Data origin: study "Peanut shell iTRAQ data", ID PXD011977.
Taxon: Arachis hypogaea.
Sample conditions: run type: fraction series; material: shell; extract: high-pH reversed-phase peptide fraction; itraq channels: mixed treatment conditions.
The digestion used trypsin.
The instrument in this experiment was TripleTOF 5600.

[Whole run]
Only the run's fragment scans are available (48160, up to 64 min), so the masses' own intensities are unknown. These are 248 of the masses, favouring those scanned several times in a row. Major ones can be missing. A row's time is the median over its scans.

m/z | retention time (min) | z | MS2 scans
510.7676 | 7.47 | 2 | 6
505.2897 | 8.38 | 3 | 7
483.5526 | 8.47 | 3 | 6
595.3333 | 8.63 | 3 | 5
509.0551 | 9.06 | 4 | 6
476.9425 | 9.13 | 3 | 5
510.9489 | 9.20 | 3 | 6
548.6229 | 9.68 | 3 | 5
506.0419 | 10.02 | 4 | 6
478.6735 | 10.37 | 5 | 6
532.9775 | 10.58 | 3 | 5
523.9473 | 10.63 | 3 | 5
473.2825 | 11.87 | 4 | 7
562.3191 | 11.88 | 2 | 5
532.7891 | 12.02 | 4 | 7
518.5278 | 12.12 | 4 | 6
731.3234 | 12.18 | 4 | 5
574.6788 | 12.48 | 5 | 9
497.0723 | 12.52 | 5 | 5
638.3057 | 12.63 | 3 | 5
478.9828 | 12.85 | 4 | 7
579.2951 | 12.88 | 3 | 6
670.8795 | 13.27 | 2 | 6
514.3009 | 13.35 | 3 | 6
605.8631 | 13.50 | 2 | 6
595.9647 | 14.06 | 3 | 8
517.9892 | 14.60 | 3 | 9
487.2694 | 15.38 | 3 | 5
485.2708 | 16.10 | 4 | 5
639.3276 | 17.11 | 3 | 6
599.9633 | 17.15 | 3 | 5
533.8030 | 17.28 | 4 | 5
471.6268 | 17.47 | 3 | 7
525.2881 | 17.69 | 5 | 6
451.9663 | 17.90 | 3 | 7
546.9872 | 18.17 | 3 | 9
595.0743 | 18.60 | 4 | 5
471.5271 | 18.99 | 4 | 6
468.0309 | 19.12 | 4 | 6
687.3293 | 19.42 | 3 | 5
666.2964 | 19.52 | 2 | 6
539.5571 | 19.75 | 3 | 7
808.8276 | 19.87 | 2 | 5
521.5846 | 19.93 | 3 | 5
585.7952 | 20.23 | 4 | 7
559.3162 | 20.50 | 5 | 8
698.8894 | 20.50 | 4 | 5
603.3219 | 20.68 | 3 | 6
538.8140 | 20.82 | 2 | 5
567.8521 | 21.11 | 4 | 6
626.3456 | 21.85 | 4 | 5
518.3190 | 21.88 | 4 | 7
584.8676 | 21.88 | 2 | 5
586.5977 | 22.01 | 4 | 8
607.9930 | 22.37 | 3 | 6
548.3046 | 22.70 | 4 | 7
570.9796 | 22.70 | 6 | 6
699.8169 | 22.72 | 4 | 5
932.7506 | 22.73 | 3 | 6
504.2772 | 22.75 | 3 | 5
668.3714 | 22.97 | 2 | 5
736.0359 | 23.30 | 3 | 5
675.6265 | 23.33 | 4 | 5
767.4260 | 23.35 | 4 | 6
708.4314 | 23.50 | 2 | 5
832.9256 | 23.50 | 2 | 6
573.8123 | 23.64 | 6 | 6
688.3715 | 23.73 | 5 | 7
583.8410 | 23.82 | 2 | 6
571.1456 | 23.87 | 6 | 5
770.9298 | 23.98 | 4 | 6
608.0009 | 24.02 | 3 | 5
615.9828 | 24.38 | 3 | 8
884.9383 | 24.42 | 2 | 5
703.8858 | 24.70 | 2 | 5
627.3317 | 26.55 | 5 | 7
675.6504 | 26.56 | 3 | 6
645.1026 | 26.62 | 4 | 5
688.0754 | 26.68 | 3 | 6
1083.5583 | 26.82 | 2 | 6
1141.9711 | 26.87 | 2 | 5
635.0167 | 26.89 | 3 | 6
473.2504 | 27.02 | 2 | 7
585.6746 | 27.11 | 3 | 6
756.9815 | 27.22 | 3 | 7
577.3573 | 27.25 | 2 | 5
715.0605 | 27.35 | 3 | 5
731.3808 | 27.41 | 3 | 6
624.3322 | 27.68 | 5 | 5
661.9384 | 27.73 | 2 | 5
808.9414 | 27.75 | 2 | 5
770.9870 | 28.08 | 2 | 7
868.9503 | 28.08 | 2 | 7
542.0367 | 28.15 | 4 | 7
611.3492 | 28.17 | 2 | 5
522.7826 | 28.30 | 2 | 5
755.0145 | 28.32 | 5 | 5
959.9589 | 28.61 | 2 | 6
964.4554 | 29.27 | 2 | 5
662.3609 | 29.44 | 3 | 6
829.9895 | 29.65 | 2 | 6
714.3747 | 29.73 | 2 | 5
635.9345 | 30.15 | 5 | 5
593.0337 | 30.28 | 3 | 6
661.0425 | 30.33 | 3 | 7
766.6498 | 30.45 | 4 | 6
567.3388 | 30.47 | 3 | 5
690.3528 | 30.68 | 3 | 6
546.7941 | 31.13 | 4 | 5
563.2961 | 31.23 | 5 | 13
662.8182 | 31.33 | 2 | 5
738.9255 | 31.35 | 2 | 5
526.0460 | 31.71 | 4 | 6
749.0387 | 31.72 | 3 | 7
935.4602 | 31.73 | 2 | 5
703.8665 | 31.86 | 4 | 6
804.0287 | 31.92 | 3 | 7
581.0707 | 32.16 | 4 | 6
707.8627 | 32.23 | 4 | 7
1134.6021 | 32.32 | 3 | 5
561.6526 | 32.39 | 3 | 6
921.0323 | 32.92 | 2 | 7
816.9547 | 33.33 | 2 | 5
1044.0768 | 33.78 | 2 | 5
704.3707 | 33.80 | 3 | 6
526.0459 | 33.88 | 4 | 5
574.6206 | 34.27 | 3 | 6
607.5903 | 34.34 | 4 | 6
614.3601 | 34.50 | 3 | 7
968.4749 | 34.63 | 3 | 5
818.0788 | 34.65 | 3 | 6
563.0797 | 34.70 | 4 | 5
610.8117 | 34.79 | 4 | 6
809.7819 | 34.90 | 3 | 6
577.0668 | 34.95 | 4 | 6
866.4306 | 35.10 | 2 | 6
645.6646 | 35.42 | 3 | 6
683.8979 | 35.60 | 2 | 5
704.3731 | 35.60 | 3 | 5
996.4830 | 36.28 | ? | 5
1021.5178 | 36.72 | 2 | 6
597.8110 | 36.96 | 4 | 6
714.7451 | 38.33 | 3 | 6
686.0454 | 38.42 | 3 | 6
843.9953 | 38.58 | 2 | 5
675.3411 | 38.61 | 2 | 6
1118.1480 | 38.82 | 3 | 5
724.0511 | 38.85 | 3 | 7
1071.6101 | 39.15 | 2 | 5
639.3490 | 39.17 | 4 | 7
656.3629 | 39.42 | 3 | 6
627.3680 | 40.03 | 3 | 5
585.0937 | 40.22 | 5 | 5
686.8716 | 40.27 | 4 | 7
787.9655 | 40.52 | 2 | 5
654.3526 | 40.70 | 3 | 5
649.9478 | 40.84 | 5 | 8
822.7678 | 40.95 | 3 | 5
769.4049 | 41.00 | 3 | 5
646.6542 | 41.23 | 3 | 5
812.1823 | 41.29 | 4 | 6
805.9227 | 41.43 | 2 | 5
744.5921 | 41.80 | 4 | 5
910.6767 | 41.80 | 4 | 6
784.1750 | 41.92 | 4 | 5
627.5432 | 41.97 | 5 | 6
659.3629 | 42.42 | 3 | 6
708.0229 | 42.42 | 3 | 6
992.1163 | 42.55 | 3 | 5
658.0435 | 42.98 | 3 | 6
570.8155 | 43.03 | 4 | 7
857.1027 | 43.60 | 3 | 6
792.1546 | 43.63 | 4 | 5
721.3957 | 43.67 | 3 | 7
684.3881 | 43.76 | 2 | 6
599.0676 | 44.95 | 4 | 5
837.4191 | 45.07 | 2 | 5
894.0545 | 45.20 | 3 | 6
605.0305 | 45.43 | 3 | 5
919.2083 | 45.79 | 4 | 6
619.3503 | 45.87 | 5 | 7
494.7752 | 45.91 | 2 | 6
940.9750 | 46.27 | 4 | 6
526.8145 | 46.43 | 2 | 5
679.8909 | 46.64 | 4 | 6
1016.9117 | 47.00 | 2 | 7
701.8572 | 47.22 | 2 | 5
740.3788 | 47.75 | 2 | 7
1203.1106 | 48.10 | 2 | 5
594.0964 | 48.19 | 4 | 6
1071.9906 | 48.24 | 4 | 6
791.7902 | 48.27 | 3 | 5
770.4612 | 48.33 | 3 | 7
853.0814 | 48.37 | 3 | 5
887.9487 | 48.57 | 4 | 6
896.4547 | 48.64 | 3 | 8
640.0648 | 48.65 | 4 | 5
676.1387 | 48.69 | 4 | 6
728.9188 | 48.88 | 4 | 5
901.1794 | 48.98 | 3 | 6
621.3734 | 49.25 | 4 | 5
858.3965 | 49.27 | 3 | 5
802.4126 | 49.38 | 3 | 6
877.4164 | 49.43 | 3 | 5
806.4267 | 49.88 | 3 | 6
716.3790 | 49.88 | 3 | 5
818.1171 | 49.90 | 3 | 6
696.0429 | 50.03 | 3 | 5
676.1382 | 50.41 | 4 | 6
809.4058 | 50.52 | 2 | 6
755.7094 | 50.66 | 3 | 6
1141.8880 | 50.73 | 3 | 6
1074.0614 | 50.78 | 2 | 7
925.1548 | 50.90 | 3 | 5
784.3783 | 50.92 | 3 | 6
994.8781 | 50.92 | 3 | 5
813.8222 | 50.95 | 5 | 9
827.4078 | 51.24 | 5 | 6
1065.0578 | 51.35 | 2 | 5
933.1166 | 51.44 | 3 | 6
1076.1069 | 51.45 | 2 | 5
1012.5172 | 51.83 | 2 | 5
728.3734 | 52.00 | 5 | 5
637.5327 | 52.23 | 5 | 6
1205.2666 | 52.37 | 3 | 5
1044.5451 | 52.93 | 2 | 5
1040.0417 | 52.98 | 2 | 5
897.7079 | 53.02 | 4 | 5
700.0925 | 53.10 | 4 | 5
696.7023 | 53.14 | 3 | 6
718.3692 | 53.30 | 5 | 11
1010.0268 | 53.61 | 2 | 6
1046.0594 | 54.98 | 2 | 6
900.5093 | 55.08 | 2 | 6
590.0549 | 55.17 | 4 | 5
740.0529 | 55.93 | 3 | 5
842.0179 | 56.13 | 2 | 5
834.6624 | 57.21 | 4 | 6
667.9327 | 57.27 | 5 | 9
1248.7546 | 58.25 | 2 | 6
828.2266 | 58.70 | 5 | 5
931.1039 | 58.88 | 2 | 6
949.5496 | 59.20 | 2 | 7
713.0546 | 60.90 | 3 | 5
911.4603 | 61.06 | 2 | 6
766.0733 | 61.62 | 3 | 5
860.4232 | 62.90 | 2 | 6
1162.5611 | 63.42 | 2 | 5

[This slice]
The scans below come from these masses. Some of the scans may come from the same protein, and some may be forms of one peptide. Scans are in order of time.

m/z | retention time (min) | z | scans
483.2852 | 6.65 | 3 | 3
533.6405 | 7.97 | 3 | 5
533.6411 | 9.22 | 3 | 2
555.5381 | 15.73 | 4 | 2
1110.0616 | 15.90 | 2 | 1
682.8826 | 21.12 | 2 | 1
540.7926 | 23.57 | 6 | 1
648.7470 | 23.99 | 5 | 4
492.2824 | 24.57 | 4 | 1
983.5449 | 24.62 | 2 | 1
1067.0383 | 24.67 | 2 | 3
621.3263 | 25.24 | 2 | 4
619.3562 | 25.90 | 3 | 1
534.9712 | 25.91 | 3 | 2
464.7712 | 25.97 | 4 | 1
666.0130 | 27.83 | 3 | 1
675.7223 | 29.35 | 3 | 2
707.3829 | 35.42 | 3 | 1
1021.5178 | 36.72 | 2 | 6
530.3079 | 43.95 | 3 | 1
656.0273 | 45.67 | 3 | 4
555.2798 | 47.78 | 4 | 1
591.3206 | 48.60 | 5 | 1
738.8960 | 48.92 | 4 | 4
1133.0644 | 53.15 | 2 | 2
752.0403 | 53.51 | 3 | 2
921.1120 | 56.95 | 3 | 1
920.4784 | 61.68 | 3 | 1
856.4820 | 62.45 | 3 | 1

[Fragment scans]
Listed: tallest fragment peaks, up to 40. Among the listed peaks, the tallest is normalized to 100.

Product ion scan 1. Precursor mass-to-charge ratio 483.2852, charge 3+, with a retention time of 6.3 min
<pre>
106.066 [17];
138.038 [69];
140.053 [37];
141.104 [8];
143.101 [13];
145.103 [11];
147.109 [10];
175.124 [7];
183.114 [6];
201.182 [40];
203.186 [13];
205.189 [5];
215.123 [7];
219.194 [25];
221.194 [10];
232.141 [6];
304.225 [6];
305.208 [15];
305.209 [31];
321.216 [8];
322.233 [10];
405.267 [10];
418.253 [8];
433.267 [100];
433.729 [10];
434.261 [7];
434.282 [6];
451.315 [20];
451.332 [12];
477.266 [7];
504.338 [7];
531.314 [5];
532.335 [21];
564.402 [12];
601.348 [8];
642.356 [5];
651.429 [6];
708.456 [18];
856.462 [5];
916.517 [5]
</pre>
Annotation: y1 = 451.32 | y2 = 564.40 | y3 = 651.43 | b2 = 433.27 | y5-NH3²⁺ = 418.25
Putative peptide: [iTRAQ8plex]-GAYSNSLK[iTRAQ8plex] - 90%
Source protein: Endoglucanase (Ahy_A03g010820, A0A445DNL5)

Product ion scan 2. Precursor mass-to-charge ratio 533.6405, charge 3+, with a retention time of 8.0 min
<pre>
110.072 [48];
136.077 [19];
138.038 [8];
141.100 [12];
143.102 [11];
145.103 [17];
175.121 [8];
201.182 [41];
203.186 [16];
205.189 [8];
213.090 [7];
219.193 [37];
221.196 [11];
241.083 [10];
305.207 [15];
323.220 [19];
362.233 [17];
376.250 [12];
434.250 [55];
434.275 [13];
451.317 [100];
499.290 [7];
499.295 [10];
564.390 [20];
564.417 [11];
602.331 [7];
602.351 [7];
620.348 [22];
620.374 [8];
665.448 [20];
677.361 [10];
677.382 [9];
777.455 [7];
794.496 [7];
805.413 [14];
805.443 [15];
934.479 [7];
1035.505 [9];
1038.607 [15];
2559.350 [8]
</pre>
Annotation: y1 = 451.32 | y3 = 665.45 | y4 = 794.50 | b1 = 434.25 | b3 = 620.35 | b4 = 677.38 | b5 = 805.44 | b6 = 934.48 | y4-NH3 = 777.46 | b3-H2O = 602.35
Putative peptide: [iTRAQ8plex]-EVSGQETIK[iTRAQ8plex] - 99%
Source protein: Proteasome subunit alpha type (Ahy_A01g003955, A0A445EUM0)

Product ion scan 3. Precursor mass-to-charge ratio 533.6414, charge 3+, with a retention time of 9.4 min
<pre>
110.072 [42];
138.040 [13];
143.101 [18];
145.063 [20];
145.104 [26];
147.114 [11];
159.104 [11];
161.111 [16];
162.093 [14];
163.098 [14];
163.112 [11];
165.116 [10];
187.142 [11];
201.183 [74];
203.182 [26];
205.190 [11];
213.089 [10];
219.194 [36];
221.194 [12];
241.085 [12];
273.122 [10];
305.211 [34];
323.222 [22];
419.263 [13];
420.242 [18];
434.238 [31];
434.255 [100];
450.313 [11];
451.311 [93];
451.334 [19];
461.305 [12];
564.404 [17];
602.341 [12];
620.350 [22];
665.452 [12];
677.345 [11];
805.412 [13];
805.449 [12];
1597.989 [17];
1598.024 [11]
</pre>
Same precursor as scan 2. Shared peaks include that scan's b1, b3, b5, y1 and y3.
Annotation: y1 = 451.31 | y2 = 564.40 | y3 = 665.45 | b1 = 434.26 | b3 = 620.35 | b5 = 805.45 | b3-H2O = 602.34 | tag ion = 305.21
Putative peptide: [iTRAQ8plex]-EVSGQETIK[iTRAQ8plex] - 99%
Source protein: Proteasome subunit alpha type (Ahy_A01g003955, A0A445EUM0)

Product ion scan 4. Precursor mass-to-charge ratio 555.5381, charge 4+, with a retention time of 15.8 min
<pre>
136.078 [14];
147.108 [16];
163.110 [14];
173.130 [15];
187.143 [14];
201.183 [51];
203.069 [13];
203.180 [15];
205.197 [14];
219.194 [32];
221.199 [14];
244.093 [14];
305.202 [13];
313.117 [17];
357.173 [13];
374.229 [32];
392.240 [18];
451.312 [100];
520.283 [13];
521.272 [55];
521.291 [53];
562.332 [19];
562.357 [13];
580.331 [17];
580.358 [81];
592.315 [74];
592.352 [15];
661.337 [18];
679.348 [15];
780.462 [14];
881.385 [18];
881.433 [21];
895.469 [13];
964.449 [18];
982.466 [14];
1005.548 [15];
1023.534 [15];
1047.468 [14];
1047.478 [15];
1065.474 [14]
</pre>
Annotation: y1 = 451.31 | y2 = 580.36 | y4 = 780.46 | y6 = 1023.53 | b1 = 392.24 | b2 = 521.29 | b3 = 592.32 | b4 = 679.35 | b6 = 881.43 | b7 = 982.47 | y2-H2O = 562.36 | y6-H2O = 1005.55 | b4-H2O = 661.34 | b7-H2O = 964.45 | b8-H2O = 1065.47 | int LQD = 357.17
Putative peptide: [iTRAQ8plex]-SEASSDTTLQDSLEK[iTRAQ8plex] - 99%
Source protein: Lipoyl-binding domain-containing protein (Ahy_A10g050001, A0A445B8E4)

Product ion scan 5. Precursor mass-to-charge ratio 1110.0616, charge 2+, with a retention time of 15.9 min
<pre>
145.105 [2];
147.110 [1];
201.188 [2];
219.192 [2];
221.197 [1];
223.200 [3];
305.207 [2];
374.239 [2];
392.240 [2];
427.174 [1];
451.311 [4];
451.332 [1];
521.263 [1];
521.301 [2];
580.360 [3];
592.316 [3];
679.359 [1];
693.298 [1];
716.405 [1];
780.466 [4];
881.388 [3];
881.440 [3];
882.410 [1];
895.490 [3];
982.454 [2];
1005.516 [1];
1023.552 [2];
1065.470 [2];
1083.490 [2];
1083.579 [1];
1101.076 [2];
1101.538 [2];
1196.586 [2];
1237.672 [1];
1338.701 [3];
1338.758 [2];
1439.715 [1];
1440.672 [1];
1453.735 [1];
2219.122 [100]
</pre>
Same neutral mass as scan 4, at another charge and at about the same time. The peaks in common include that scan's b1, b3, b4, b7, y1, y2, y4 and y6.
Annotation: y1 = 451.31 | y2 = 580.36 | y4 = 780.47 | y5 = 895.49 | y6 = 1023.55 | y8 = 1237.67 | y9 = 1338.70 | y10 = 1453.74 | b1 = 392.24 | b3 = 592.32 | b4 = 679.36 | b6 = 881.39 | b7 = 982.45 | b8 = 1083.49 | b9 = 1196.59 | b8-H2O = 1065.47 | parent-H2O²⁺ = 1101.08 | parent-NH3²⁺ = 1101.54 | parent = 2219.12 | tag ion = 305.21
Putative peptide: [iTRAQ8plex]-SEASSDTTLQDSLEK[iTRAQ8plex] - 99%
Source protein: Lipoyl-binding domain-containing protein (Ahy_A10g050001, A0A445B8E4)

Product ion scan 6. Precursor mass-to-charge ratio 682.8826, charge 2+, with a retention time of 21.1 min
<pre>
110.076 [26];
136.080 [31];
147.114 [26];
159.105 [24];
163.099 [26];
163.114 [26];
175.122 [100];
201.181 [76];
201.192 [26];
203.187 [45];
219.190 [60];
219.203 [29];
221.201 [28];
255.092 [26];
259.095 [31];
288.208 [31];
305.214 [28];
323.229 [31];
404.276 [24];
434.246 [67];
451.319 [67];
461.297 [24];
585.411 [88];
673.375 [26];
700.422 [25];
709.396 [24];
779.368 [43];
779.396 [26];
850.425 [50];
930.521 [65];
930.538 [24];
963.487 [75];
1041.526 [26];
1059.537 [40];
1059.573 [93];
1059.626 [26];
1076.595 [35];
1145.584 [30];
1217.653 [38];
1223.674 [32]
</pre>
Annotation: y2 = 288.21 | y5 = 585.41 | y6 = 700.42 | y8 = 930.52 | b4 = 779.37 | b5 = 850.43 | b6 = 963.49 | b7 = 1076.60 | parent-H2O²⁺ = 673.38 | tag ion = 305.21
Putative peptide: [iTRAQ8plex]-ETEDALLLR isolated at M+1 - 99%
Source protein: SHSP domain-containing protein (Ahy_A03g016068, A0A445E271)

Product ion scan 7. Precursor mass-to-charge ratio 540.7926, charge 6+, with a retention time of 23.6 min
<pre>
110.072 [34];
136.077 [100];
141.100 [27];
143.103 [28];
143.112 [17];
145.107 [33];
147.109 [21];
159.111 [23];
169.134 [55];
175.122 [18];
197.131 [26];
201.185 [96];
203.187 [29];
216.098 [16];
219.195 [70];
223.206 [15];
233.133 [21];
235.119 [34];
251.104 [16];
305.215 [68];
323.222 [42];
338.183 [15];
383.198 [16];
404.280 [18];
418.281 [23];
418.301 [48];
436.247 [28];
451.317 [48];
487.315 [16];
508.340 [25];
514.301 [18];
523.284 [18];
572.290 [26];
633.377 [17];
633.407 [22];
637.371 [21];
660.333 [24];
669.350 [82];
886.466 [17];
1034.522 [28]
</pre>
Annotation: y1 = 175.12 | y2 = 338.18 | y4 = 572.29 | y5 = 669.35 | b1 = 418.30 | b3 = 633.38 | b7 = 1034.52 | b2-H2O = 487.32 | imm H = 110.07 | imm Y = 136.08 | tag ion = 305.22
Putative peptide: [iTRAQ8plex]-LSQSQADYISVPVEGPYK[iTRAQ8plex]PPHYR - 90%
Source protein: Adenosylhomocysteinase (Ahy_B03g061767, A0A444ZRU7)

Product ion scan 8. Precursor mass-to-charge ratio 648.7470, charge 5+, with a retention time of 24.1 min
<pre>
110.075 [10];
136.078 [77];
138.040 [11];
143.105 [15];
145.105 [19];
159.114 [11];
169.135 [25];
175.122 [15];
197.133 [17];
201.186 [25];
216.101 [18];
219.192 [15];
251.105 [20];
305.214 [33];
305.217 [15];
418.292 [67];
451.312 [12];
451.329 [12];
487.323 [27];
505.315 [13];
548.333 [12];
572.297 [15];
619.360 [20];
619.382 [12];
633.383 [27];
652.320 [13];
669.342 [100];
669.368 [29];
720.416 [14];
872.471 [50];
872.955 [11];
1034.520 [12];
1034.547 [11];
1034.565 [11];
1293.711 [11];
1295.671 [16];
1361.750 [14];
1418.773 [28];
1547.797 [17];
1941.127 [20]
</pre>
The same neutral mass as scan 7, in a different charge state. Shared peaks include that scan's b1, b3, y1, y4 and y5.
Annotation: y1 = 175.12 | y4 = 572.30 | y5 = 669.34 | y8 = 1361.75 | y9 = 1418.77 | y10 = 1547.80 | y12²⁺ = 872.47 | b1 = 418.29 | b2 = 505.32 | b3 = 633.38 | b4 = 720.42 | b7 = 1034.55 | y5-NH3 = 652.32 | y20-NH3²⁺ = 1295.67 | b2-H2O = 487.32 | imm Y = 136.08
Putative peptide: [iTRAQ8plex]-LSQSQADYISVPVEGPYK[iTRAQ8plex]PPHYR - 99%
Source protein: Adenosylhomocysteinase (Ahy_B03g061767, A0A444ZRU7)

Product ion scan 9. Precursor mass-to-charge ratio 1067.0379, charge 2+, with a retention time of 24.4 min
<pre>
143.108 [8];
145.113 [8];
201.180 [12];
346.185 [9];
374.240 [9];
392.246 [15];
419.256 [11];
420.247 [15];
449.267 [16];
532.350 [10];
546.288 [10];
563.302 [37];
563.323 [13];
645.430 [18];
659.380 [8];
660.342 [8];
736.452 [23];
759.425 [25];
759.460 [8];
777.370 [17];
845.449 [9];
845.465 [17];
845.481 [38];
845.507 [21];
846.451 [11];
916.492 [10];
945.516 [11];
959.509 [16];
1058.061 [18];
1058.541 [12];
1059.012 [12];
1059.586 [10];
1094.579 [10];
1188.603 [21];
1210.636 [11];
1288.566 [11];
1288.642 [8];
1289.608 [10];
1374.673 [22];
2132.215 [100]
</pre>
Annotation: nothing assigned
Putative peptide: no reliable match

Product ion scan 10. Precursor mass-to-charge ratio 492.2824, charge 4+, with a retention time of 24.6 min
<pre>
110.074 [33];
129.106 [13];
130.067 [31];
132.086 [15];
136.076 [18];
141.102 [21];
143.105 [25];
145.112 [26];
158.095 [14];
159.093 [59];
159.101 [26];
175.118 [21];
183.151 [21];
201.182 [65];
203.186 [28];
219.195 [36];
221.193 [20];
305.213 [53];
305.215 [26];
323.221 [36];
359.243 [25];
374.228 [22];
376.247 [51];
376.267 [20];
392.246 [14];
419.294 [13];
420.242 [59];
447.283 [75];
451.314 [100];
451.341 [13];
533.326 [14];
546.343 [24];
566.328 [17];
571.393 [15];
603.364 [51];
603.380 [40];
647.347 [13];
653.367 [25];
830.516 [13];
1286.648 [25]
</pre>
Annotation: y1 = 451.31 | y3 = 653.37 | b1 = 376.25 | b2 = 447.28 | b3 = 546.34 | b4 = 603.38 | b6 = 830.52 | a2 = 419.29 | imm W = 159.09 | tag ion = 305.21
Putative peptide: [iTRAQ8plex]-AAVGVQPLSWSDK[iTRAQ8plex] - 99%
Source protein: SCP domain-containing protein (Ahy_Scaffold1g106852, A0A444WSQ4)

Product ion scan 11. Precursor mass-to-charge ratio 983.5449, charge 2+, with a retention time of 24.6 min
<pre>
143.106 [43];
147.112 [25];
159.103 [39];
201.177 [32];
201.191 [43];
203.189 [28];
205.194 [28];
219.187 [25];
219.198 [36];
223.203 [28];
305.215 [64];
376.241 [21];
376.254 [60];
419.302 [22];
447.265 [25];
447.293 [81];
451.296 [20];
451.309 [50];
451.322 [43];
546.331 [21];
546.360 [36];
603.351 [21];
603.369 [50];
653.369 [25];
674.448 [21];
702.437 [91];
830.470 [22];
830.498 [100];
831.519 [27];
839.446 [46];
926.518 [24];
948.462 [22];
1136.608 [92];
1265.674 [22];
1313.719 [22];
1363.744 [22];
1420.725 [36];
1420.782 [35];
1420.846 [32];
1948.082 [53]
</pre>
The same neutral mass as scan 10, in a different charge state and at about the same time. Recurring here: scan 10's b1, b2, b4, b6, y1 and y3.
Annotation: y1 = 451.32 | y3 = 653.37 | y4 = 839.45 | y7 = 1136.61 | y9 = 1363.74 | y10 = 1420.78 | b1 = 376.25 | b2 = 447.29 | b3 = 546.36 | b4 = 603.37 | b5 = 702.44 | b6 = 830.50 | b10 = 1313.72 | a5 = 674.45
Putative peptide: [iTRAQ8plex]-AAVGVQPLSWSDK[iTRAQ8plex] - 99%
Source protein: SCP domain-containing protein (Ahy_Scaffold1g106852, A0A444WSQ4)

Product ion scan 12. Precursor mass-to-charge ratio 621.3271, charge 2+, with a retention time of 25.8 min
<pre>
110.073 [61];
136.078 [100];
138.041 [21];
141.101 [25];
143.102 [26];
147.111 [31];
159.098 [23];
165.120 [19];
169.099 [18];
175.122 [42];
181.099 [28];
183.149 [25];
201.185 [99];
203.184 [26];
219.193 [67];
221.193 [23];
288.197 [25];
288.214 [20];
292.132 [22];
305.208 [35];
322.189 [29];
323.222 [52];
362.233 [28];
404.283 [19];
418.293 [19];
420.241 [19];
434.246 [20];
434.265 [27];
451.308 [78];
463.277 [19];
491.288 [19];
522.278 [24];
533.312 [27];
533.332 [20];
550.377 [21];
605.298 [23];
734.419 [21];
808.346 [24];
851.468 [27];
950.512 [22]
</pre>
Annotation: nothing assigned
Putative peptide: none found

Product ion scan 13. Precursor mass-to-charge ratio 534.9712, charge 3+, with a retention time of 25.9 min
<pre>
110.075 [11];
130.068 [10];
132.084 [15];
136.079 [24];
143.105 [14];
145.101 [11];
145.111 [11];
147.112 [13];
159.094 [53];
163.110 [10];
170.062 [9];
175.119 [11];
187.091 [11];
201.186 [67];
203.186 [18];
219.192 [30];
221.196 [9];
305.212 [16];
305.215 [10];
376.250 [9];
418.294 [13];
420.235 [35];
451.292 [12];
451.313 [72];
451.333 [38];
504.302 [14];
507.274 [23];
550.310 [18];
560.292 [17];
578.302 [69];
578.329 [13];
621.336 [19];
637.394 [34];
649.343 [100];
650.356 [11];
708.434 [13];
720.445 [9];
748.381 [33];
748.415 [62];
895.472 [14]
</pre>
Annotation: y1 = 451.31 | y2 = 637.39 | y3 = 708.43 | b1 = 420.24 | b2 = 507.27 | b3 = 578.30 | b4 = 649.34 | b5 = 748.42 | b6 = 895.47 | b3-H2O = 560.29 | a3 = 550.31 | imm W = 159.09 | tag ion = 305.21
Putative peptide: [iTRAQ8plex]-DSAAVFAWK[iTRAQ8plex] - 99%
Source protein: Adenosylhomocysteinase (Ahy_B03g061767, A0A444ZRU7)

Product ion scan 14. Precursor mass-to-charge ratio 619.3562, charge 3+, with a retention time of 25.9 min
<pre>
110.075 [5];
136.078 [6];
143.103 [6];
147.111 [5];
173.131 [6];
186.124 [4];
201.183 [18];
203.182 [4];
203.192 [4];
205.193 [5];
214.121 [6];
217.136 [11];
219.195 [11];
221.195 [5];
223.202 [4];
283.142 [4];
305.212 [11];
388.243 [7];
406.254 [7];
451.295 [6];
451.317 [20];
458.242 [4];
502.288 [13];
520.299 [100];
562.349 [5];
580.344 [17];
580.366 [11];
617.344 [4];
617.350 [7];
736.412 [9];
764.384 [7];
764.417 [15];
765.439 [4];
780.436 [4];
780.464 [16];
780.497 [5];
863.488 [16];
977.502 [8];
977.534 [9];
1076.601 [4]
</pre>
Annotation: y1 = 451.32 | y2 = 580.37 | y4 = 780.46 | b1 = 406.25 | b2 = 520.30 | b3 = 617.35 | b4 = 764.42 | b5 = 863.49 | b6 = 977.53 | b7 = 1076.60 | y2-H2O = 562.35 | b2-H2O = 502.29 | tag ion = 305.21
Putative peptide: [iTRAQ8plex]-TNPFVNVSLEK[iTRAQ8plex] - 99%
Source protein: Lipoyl-binding domain-containing protein (Ahy_A10g050001, A0A445B8E4)

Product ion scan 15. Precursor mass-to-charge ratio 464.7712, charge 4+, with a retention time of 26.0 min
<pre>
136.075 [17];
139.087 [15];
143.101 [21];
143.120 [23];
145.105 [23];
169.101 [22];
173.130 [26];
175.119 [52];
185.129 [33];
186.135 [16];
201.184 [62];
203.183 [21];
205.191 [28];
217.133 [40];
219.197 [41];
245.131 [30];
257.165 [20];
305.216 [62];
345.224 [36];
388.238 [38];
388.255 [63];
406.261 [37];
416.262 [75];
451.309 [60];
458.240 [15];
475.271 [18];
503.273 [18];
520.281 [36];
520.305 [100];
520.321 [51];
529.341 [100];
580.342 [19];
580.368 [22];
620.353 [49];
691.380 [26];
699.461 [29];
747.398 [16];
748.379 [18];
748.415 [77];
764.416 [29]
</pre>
The same neutral mass as scan 14, at another charge and at about the same time. The peaks in common include that scan's b1, b2, b4 and y2.
Annotation: y2 = 580.37 | b1 = 406.26 | b2 = 520.31 | b4 = 764.42 | b2-NH3 = 503.27 | b4-NH3 = 747.40
Putative peptide: [iTRAQ8plex]-TNPFVNVSLEK[iTRAQ8plex] - 90%
Source protein: Lipoyl-binding domain-containing protein (Ahy_A10g050001, A0A445B8E4)

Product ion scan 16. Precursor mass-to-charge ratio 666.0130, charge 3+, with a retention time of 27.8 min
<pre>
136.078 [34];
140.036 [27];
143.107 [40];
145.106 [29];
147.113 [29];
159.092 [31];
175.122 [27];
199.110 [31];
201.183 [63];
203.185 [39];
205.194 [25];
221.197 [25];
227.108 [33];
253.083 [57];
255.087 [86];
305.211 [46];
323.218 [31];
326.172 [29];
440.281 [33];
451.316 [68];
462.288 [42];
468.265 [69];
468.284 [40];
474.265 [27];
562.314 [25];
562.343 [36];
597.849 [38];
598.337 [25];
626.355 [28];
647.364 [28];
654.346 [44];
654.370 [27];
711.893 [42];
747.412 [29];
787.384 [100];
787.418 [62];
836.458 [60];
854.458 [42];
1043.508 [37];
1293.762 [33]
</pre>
Annotation: y1 = 175.12 | y4 = 474.27 | y7 = 787.38 | y10 = 1043.51 | b1 = 468.28 | b2 = 654.35 | b4 = 854.46 | b4-H2O = 836.46 | a1 = 440.28 | a2 = 626.36 | imm Y = 136.08 | imm W = 159.09 | tag ion = 305.21
Putative peptide: [iTRAQ8plex]-YWLSVGAQPSEAVER - 99%
Source protein: Ribosomal protein S16 (Ahy_B01g054968, A0A445AUR2)

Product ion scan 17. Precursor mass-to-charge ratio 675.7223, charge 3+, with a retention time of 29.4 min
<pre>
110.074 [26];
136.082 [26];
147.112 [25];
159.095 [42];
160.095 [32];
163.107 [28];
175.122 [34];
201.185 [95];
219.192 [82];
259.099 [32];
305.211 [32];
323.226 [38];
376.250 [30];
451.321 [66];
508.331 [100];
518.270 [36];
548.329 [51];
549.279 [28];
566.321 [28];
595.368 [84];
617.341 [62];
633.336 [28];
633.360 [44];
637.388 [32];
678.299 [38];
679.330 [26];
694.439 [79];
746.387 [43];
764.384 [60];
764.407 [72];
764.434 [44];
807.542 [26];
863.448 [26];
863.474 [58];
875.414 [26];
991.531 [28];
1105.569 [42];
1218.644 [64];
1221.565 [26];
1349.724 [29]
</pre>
Annotation: y1 = 451.32 | y2 = 508.33 | y3 = 595.37 | y4 = 694.44 | b1 = 376.25 | b3 = 548.33 | b5 = 764.41 | b6 = 863.47 | b7 = 991.53 | b8 = 1105.57 | b9 = 1218.64 | b4-H2O = 617.34 | b5-H2O = 746.39 | tag ion = 305.21
Putative peptide: [iTRAQ8plex]-ATASEVQNLLVSGK[iTRAQ8plex] - 99%
Source protein: Protein transport protein sec16 (Ahy_A01g002871, A0A445ES44)

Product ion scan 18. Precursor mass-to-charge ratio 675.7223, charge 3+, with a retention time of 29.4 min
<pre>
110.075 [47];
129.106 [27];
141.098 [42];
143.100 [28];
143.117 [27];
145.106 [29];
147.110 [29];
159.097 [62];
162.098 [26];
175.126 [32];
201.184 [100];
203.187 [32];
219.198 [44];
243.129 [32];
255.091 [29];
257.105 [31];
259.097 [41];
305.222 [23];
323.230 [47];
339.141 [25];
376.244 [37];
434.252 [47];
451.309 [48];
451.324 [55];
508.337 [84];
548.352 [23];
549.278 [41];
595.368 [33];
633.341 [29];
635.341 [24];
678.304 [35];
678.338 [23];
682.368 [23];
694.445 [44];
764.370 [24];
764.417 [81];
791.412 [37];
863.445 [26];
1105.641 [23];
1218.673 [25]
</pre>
The same precursor as scan 17 and at about the same time. Shared peaks include that scan's b1, b5, y1, y2, y3 and y4.
Annotation: y1 = 451.32 | y2 = 508.34 | y3 = 595.37 | y4 = 694.45 | b1 = 376.24 | b5 = 764.42 | b9 = 1218.67
Putative peptide: [iTRAQ8plex]-ATASEVQNLLVSGK[iTRAQ8plex] - 99%
Source protein: Protein transport protein sec16 (Ahy_A01g002871, A0A445ES44)

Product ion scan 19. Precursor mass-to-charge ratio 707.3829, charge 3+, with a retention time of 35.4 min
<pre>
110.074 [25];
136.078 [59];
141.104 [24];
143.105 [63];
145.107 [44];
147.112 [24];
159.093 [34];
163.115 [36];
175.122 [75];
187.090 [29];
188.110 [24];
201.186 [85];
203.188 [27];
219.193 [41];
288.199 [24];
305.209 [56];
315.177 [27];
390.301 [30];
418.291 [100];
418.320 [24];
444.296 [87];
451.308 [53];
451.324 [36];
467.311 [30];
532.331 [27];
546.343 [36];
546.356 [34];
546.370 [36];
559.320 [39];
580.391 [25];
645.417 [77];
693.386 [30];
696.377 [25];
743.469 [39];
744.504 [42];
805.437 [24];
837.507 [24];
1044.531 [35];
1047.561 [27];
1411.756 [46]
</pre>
Annotation: y1 = 175.12 | y2 = 288.20 | y4 = 444.30 | y5 = 559.32 | y10 = 1047.56 | b1 = 418.29 | b2 = 546.36 | b3 = 645.42 | b4 = 744.50 | a1 = 390.30
Putative peptide: [iTRAQ8plex]-IQVVNSQGNAVFN[Deamidated]GVLR - 98%
Source protein: Cupin type-1 domain-containing protein (Ahy_B02g058604, A0A445AEY9)

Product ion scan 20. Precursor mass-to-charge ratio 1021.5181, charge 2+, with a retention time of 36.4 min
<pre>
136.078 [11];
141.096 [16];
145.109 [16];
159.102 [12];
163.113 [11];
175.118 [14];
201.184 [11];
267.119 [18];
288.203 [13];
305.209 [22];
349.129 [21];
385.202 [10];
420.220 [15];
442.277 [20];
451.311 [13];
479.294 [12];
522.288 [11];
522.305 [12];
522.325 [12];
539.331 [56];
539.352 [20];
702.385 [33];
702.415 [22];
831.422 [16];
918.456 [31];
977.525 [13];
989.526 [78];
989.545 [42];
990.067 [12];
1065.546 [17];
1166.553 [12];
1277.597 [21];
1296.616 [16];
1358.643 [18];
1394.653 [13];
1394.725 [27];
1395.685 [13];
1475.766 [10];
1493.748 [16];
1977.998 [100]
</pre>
Annotation: y1 = 175.12 | y4 = 442.28 | y5 = 539.33 | y6 = 702.39 | y7 = 831.42 | y8 = 918.46 | y9 = 1065.55 | y10 = 1166.55 | y13 = 1493.75 | b6 = 977.53 | y5-NH3 = 522.31 | y11-H2O = 1277.60 | y13-H2O = 1475.77 | parent-CH4SO²⁺ = 989.53 | imm Y = 136.08 | tag ion = 305.21
Putative peptide: [iTRAQ8plex]-PM[Oxidation]VVETFSEYPPLGR - 99%
Source protein: Elongation factor 1-alpha (Ahy_A09g041498, A0A445BD10)

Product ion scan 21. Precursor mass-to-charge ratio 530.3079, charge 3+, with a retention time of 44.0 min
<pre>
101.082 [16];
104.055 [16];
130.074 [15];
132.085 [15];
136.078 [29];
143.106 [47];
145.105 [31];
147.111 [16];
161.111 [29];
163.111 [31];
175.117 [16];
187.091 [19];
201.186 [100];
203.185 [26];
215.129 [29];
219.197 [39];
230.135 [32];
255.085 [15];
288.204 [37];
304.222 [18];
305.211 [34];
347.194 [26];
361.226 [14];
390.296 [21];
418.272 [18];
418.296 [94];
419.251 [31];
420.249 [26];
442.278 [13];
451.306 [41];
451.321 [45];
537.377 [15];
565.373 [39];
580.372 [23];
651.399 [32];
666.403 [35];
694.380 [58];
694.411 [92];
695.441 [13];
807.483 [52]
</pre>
Annotation: y1 = 451.32 | y2 = 580.37 | y3 = 651.40 | b1 = 418.30 | b2 = 565.37 | b3 = 694.41 | b4 = 807.48 | a1 = 390.30 | a2 = 537.38 | a3 = 666.40 | imm M = 104.06
Putative peptide: [iTRAQ8plex]-LFEIMAEK[iTRAQ8plex] - 99%
Source protein: a variant or close relative of Uridine 5'-monophosphate synthase (Ahy_A04g018402, A0A445DDJ7)

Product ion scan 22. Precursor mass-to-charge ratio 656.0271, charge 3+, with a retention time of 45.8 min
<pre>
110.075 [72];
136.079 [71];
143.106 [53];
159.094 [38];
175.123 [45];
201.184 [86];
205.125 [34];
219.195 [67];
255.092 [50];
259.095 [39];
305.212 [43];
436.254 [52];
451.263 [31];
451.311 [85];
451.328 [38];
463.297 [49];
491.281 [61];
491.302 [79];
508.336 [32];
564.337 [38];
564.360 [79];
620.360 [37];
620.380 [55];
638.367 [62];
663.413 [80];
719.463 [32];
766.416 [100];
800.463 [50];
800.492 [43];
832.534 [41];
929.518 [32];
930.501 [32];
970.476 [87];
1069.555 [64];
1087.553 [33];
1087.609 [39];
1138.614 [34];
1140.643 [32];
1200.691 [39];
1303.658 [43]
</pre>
Annotation: y1 = 175.12 | y3 = 451.26 | y4 = 564.36 | y5 = 663.41 | y6 = 800.49 | y7 = 929.52 | y9 = 1087.61 | y10 = 1200.69 | b1 = 491.30 | b2 = 638.37 | b3 = 766.42 | b8 = 1303.66 | b2-H2O = 620.36 | a1 = 463.30 | imm H = 110.08 | imm Y = 136.08 | imm W = 159.09
Putative peptide: [iTRAQ8plex]-WFQLSAEHVLLYR - 99%
Source protein: Cupin type-1 domain-containing protein (Ahy_B02g058604, A0A445AEY9)

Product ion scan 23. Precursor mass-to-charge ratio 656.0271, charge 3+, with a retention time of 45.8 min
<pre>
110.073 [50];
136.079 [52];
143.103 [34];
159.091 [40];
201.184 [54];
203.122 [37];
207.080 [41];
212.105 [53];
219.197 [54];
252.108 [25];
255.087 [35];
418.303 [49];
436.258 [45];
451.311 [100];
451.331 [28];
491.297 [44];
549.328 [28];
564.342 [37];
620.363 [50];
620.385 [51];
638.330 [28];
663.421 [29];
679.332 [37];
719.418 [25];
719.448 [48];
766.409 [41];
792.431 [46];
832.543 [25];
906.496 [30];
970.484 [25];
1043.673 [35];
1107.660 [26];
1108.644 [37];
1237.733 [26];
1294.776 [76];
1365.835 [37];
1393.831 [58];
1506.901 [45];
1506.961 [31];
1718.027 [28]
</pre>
The same precursor as scan 22 and at about the same time. Recurring here: scan 22's b1, b3 and y5.
Annotation: y4 = 564.34 | y5 = 663.42 | b1 = 491.30 | b3 = 766.41 | imm H = 110.07 | imm W = 159.09
Putative peptide: [iTRAQ8plex]-WFQLSAEHVLLYR - 90%
Source protein: Cupin type-1 domain-containing protein (Ahy_B02g058604, A0A445AEY9)

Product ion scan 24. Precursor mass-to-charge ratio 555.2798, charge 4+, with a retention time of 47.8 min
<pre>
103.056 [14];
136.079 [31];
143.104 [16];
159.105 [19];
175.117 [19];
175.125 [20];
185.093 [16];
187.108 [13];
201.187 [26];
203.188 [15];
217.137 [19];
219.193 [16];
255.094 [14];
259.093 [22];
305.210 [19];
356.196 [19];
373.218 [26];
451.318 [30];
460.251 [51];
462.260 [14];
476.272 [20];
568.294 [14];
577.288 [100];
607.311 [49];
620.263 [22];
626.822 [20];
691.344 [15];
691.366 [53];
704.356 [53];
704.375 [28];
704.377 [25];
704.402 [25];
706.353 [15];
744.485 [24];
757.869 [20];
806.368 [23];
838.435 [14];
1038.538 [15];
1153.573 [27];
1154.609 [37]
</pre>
Annotation: y1 = 175.12 | y3 = 373.22 | y4 = 460.25 | y5 = 607.31 | y6 = 704.38 | b3 = 691.37 | b4 = 838.44 | b5²⁺ = 476.27 | b6 = 1038.54 | b7 = 1153.57 | b7²⁺ = 577.29 | b8²⁺ = 626.82 | b10²⁺ = 757.87 | y3-NH3 = 356.20 | b7-H2O²⁺ = 568.29 | b9-H2O²⁺ = 691.34 | int SP = 185.09 | tag ion = 305.21
Putative peptide: [iTRAQ8plex]-RDDFLSDVFDPFSPTR - 99%
Source protein: SHSP domain-containing protein (Ahy_A03g016068, A0A445E271)

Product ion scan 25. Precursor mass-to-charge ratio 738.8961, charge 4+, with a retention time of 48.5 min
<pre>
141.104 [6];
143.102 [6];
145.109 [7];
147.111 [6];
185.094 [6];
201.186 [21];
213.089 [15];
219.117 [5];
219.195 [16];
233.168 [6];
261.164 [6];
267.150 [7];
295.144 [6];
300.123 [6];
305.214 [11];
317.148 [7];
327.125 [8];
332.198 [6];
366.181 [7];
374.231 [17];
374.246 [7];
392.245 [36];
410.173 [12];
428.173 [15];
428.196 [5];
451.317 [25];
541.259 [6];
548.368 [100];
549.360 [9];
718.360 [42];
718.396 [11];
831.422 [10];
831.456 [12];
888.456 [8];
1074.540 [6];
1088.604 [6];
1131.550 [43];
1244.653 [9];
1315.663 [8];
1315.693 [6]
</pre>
Annotation: y1 = 451.32 | y2 = 548.37 | y7 = 1088.60 | b1 = 392.25 | b4 = 718.36 | b5 = 831.46 | b6 = 888.46 | b8 = 1074.54 | b9 = 1131.55 | b10 = 1244.65 | b11 = 1315.69 | int PD = 213.09 | int FF-CO = 267.15 | int FF = 295.14 | int IAF = 332.20 | int AFF = 366.18 | int PDSQ = 428.17 | int PDSQI = 541.26 | tag ion = 305.21
Putative peptide: [iTRAQ8plex]-SPNDIGADGIAFFIAAPDSQIPK[iTRAQ8plex] - 99%
Source protein: Mannose/glucose-binding lectin (B4UWC8)

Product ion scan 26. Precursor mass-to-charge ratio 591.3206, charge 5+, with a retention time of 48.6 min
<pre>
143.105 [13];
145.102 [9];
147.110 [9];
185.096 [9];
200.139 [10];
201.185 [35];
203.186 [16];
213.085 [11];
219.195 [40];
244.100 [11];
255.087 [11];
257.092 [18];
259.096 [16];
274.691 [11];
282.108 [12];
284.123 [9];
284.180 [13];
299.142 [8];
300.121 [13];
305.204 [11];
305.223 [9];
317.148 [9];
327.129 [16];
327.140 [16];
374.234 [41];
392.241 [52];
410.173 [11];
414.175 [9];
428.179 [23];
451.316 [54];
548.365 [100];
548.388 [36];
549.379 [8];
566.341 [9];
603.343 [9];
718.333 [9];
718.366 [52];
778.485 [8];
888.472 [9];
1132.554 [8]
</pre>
The same neutral mass as scan 25, in a different charge state and at about the same time. Recurring here: that scan's b1, b4, b6, y1 and y2.
Annotation: y1 = 451.32 | y2 = 548.37 | y2²⁺ = 274.69 | b1 = 392.24 | b3 = 603.34 | b4 = 718.37 | b6 = 888.47 | int PDS-H2O = 282.11 | int APD = 284.12 | int PDS = 300.12 | int PND = 327.13 | int PDSQ = 428.18
Putative peptide: [iTRAQ8plex]-SPNDIGADGIAFFIAAPDSQIPK[iTRAQ8plex] - 90%
Source protein: Mannose/glucose-binding lectin (B4UWC8)

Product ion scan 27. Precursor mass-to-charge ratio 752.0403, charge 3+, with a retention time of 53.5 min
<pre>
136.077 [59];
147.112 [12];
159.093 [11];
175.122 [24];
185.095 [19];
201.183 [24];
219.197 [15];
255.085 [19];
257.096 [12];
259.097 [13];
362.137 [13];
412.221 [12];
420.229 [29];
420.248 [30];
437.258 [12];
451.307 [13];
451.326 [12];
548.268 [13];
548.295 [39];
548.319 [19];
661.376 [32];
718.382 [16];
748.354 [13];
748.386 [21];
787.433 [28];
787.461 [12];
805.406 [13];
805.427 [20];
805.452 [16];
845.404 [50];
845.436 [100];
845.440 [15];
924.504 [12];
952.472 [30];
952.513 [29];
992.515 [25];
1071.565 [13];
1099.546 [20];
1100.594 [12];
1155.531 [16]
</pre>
Annotation: y1 = 175.12 | y4 = 548.27 | y6 = 748.39 | y7 = 845.44 | y8 = 992.52 | b1 = 420.25 | b2 = 548.30 | b3 = 661.38 | b5 = 805.43 | b6 = 952.51 | y14-NH3²⁺ = 845.40 | b5-H2O = 787.43 | int PS = 185.10 | int PSLN = 412.22 | imm Y = 136.08
Putative peptide: [iTRAQ8plex]-DQIGSFFYFPSLNMQR - 99%
Source protein: Monocopper oxidase-like protein (Ahy_A01g002755, A0A445ERA8)

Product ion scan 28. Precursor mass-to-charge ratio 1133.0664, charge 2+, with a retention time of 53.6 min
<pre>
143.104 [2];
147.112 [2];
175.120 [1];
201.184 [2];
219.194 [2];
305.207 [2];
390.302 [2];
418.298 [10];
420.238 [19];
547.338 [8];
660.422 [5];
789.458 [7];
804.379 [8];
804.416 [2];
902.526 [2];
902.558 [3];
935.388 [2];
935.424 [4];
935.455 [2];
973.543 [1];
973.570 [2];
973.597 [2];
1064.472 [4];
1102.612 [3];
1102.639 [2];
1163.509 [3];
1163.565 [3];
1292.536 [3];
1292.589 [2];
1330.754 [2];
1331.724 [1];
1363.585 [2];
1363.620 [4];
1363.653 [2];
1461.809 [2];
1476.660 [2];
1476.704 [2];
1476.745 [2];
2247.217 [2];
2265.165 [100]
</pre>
Annotation: y1 = 175.12 | y7 = 804.38 | y8 = 935.42 | y9 = 1064.47 | y11 = 1292.59 | y12 = 1363.62 | y13 = 1476.70 | b1 = 418.30 | b2 = 547.34 | b3 = 660.42 | b4 = 789.46 | b5 = 902.56 | b6 = 973.60 | b7 = 1102.64 | b9 = 1330.75 | b10 = 1461.81 | a1 = 390.30 | parent = 2265.17
Putative peptide: [iTRAQ8plex]-LEIELAEVEMPGLMAC[Carbamidomethyl]R - 99%
Source protein: Adenosylhomocysteinase (Ahy_B03g061767, A0A444ZRU7)

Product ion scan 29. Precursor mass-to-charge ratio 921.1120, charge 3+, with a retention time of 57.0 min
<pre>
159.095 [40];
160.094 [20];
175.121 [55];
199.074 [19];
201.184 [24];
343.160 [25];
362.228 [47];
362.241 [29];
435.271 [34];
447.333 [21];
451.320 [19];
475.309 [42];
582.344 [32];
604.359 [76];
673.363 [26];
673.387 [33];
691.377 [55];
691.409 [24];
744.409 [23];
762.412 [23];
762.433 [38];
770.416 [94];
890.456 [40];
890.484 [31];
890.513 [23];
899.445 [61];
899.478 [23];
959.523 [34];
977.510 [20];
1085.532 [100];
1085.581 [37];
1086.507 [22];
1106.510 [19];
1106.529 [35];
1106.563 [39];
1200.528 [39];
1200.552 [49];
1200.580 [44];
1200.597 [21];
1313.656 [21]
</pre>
Annotation: y1 = 175.12 | y3 = 435.27 | y4 = 582.34 | y6 = 770.42 | y7 = 899.48 | y8 = 1085.53 | y9 = 1200.58 | y10 = 1313.66 | b1 = 362.23 | b3 = 604.36 | b5 = 762.43 | b6 = 890.48 | b7 = 977.51 | b8 = 1106.56 | b4-H2O = 673.39 | b5-H2O = 744.41 | b7-H2O = 959.52 | int IND = 343.16
Putative peptide: [iTRAQ8plex]-GLESAQSEINDLDWESTFFLR - 99%
Source protein: aminocyclopropanecarboxylate oxidase (Ahy_B04g069523, A0A444ZCW7)

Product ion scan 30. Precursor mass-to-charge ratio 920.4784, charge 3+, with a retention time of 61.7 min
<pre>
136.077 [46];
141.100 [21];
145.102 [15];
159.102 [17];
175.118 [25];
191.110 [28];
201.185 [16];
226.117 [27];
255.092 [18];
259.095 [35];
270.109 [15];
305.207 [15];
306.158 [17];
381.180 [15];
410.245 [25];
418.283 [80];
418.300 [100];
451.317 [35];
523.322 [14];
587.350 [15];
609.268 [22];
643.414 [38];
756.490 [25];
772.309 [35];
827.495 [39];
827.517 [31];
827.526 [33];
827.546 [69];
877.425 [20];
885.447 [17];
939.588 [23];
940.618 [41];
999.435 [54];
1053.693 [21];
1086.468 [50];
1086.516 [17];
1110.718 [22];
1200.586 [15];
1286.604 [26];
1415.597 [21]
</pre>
Annotation: y1 = 175.12 | y2 = 306.16 | y5 = 609.27 | y9 = 1086.47 | y11 = 1286.60 | b1 = 418.30 | b3 = 643.41 | b4 = 756.49 | b5 = 827.53 | b6 = 940.62 | b7 = 1053.69 | b8 = 1110.72 | int PQLAI = 523.32 | imm Y = 136.08
Putative peptide: [iTRAQ8plex]-IPQLAIIGYAESLSNLYSSEMR - 99%
Source protein: Flavin-containing monooxygenase (Ahy_B03g064800, A0A445A0C7)

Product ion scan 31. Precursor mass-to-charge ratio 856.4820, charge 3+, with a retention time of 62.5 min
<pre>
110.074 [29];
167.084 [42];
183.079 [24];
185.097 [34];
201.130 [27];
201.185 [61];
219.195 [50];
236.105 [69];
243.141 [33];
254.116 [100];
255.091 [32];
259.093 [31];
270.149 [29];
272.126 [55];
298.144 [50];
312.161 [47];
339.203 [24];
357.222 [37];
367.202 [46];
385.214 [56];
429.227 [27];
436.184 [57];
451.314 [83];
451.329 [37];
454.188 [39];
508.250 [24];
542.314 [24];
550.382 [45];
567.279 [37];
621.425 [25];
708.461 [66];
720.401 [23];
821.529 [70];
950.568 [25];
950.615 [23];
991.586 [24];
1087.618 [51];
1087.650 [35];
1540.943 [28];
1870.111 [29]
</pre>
Annotation: y1 = 451.31 | y2 = 550.38 | y3 = 621.43 | y4 = 708.46 | y5 = 821.53 | y6 = 950.57 | y7 = 1087.65 | y11 = 1540.94 | y14 = 1870.11 | b3 = 298.14 | b2-H2O = 183.08 | b5-H2O = 454.19 | b6-H2O = 567.28 | a3 = 270.15 | int PSS-H2O = 254.12 | int PSS = 272.13 | int QLHE = 508.25 | imm H = 110.07
Putative peptide: [Acetyl]-SAPSSLIESLVLQLHEISAVK[iTRAQ8plex] - 99%
Source protein: Uridine 5'-monophosphate synthase (Ahy_A04g018402, A0A445DDJ7)

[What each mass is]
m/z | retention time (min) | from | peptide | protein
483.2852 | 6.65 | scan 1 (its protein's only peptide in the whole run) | [iTRAQ8plex]-GAYSNSLK[iTRAQ8plex] | Endoglucanase (A0A445DNL5) (rests on one peptide)
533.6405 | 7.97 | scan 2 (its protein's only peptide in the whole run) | [iTRAQ8plex]-EVSGQETIK[iTRAQ8plex] | Proteasome subunit alpha type (A0A445EUM0) (rests on one peptide)
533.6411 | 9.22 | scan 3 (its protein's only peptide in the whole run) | [iTRAQ8plex]-EVSGQETIK[iTRAQ8plex] | Proteasome subunit alpha type (A0A445EUM0) (rests on one peptide)
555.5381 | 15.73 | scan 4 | [iTRAQ8plex]-SEASSDTTLQDSLEK[iTRAQ8plex] | Lipoyl-binding domain-containing protein (A0A445B8E4)
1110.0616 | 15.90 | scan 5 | [iTRAQ8plex]-SEASSDTTLQDSLEK[iTRAQ8plex] | Lipoyl-binding domain-containing protein (A0A445B8E4)
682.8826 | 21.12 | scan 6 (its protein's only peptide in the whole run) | [iTRAQ8plex]-ETEDALLLR isolated at M+1 | SHSP domain-containing protein (A0A445E271) (rests on one peptide)
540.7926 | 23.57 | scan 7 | [iTRAQ8plex]-LSQSQADYISVPVEGPYK[iTRAQ8plex]PPHYR | Adenosylhomocysteinase (A0A444ZRU7)
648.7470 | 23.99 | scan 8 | [iTRAQ8plex]-LSQSQADYISVPVEGPYK[iTRAQ8plex]PPHYR | Adenosylhomocysteinase (A0A444ZRU7)
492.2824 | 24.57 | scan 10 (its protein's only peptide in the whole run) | [iTRAQ8plex]-AAVGVQPLSWSDK[iTRAQ8plex] | SCP domain-containing protein (A0A444WSQ4) (rests on one peptide)
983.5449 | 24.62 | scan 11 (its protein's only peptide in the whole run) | [iTRAQ8plex]-AAVGVQPLSWSDK[iTRAQ8plex] | SCP domain-containing protein (A0A444WSQ4) (rests on one peptide)
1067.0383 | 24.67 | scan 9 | unlabelled | -
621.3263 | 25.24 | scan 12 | unlabelled | -
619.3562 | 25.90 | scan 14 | [iTRAQ8plex]-TNPFVNVSLEK[iTRAQ8plex] | Lipoyl-binding domain-containing protein (A0A445B8E4)
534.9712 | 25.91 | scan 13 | [iTRAQ8plex]-DSAAVFAWK[iTRAQ8plex] | Adenosylhomocysteinase (A0A444ZRU7)
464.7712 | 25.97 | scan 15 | [iTRAQ8plex]-TNPFVNVSLEK[iTRAQ8plex] | Lipoyl-binding domain-containing protein (A0A445B8E4)
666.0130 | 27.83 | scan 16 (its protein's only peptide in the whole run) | [iTRAQ8plex]-YWLSVGAQPSEAVER | Ribosomal protein S16 (A0A445AUR2) (rests on one peptide)
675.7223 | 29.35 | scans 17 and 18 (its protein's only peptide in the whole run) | [iTRAQ8plex]-ATASEVQNLLVSGK[iTRAQ8plex] | Protein transport protein sec16 (A0A445ES44) (rests on one peptide)
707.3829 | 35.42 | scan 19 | [iTRAQ8plex]-IQVVNSQGNAVFN[Deamidated]GVLR | Cupin type-1 domain-containing protein (A0A445AEY9)
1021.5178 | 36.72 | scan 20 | [iTRAQ8plex]-PM[Oxidation]VVETFSEYPPLGR | Elongation factor 1-alpha (A0A445BD10)
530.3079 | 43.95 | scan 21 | [iTRAQ8plex]-LFEIMAEK[iTRAQ8plex] | a variant or close relative of Uridine 5'-monophosphate synthase (A0A445DDJ7)
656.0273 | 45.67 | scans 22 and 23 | [iTRAQ8plex]-WFQLSAEHVLLYR | Cupin type-1 domain-containing protein (A0A445AEY9)
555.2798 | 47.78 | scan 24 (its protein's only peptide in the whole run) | [iTRAQ8plex]-RDDFLSDVFDPFSPTR | SHSP domain-containing protein (A0A445E271) (rests on one peptide)
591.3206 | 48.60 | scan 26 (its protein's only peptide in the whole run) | [iTRAQ8plex]-SPNDIGADGIAFFIAAPDSQIPK[iTRAQ8plex] | Mannose/glucose-binding lectin (B4UWC8) (rests on one peptide)
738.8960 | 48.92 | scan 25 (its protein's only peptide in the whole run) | [iTRAQ8plex]-SPNDIGADGIAFFIAAPDSQIPK[iTRAQ8plex] | Mannose/glucose-binding lectin (B4UWC8) (rests on one peptide)
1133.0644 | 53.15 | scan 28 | [iTRAQ8plex]-LEIELAEVEMPGLMAC[Carbamidomethyl]R | Adenosylhomocysteinase (A0A444ZRU7)
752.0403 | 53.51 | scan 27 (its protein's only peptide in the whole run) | [iTRAQ8plex]-DQIGSFFYFPSLNMQR | Monocopper oxidase-like protein (A0A445ERA8) (rests on one peptide)
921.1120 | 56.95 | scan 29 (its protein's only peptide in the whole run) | [iTRAQ8plex]-GLESAQSEINDLDWESTFFLR | aminocyclopropanecarboxylate oxidase (A0A444ZCW7) (rests on one peptide)
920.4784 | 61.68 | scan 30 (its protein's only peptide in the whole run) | [iTRAQ8plex]-IPQLAIIGYAESLSNLYSSEMR | Flavin-containing monooxygenase (A0A445A0C7) (rests on one peptide)
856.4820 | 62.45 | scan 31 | [Acetyl]-SAPSSLIESLVLQLHEISAVK[iTRAQ8plex] | Uridine 5'-monophosphate synthase (A0A445DDJ7)

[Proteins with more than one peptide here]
- Scans 4, 5, 14 and 15: 2 peptides of Lipoyl-binding domain-containing protein (Ahy_A10g050001, A0A445B8E4). These scans cover residues 73-87 and 173-183 of its 284 residues.
- Scans 6 and 24: 2 peptides of SHSP domain-containing protein (Ahy_A03g016068, A0A445E271). These scans cover residues 119-134 and 170-178 of its 263 residues.
- Scans 7, 8, 13 and 28: 3 peptides of Adenosylhomocysteinase (Ahy_B03g061767, A0A444ZRU7). These scans cover residues 27-43, 102-110 and 462-484 of its 485 residues.
- Scans 19, 22 and 23: 2 peptides of Cupin type-1 domain-containing protein (Ahy_B02g058604, A0A445AEY9). These scans cover residues 478-490 and 515-531 of its 620 residues.
- Scans 21 and 31: 2 peptides of Uridine 5'-monophosphate synthase (Ahy_A04g018402, A0A445DDJ7) or of its close relatives.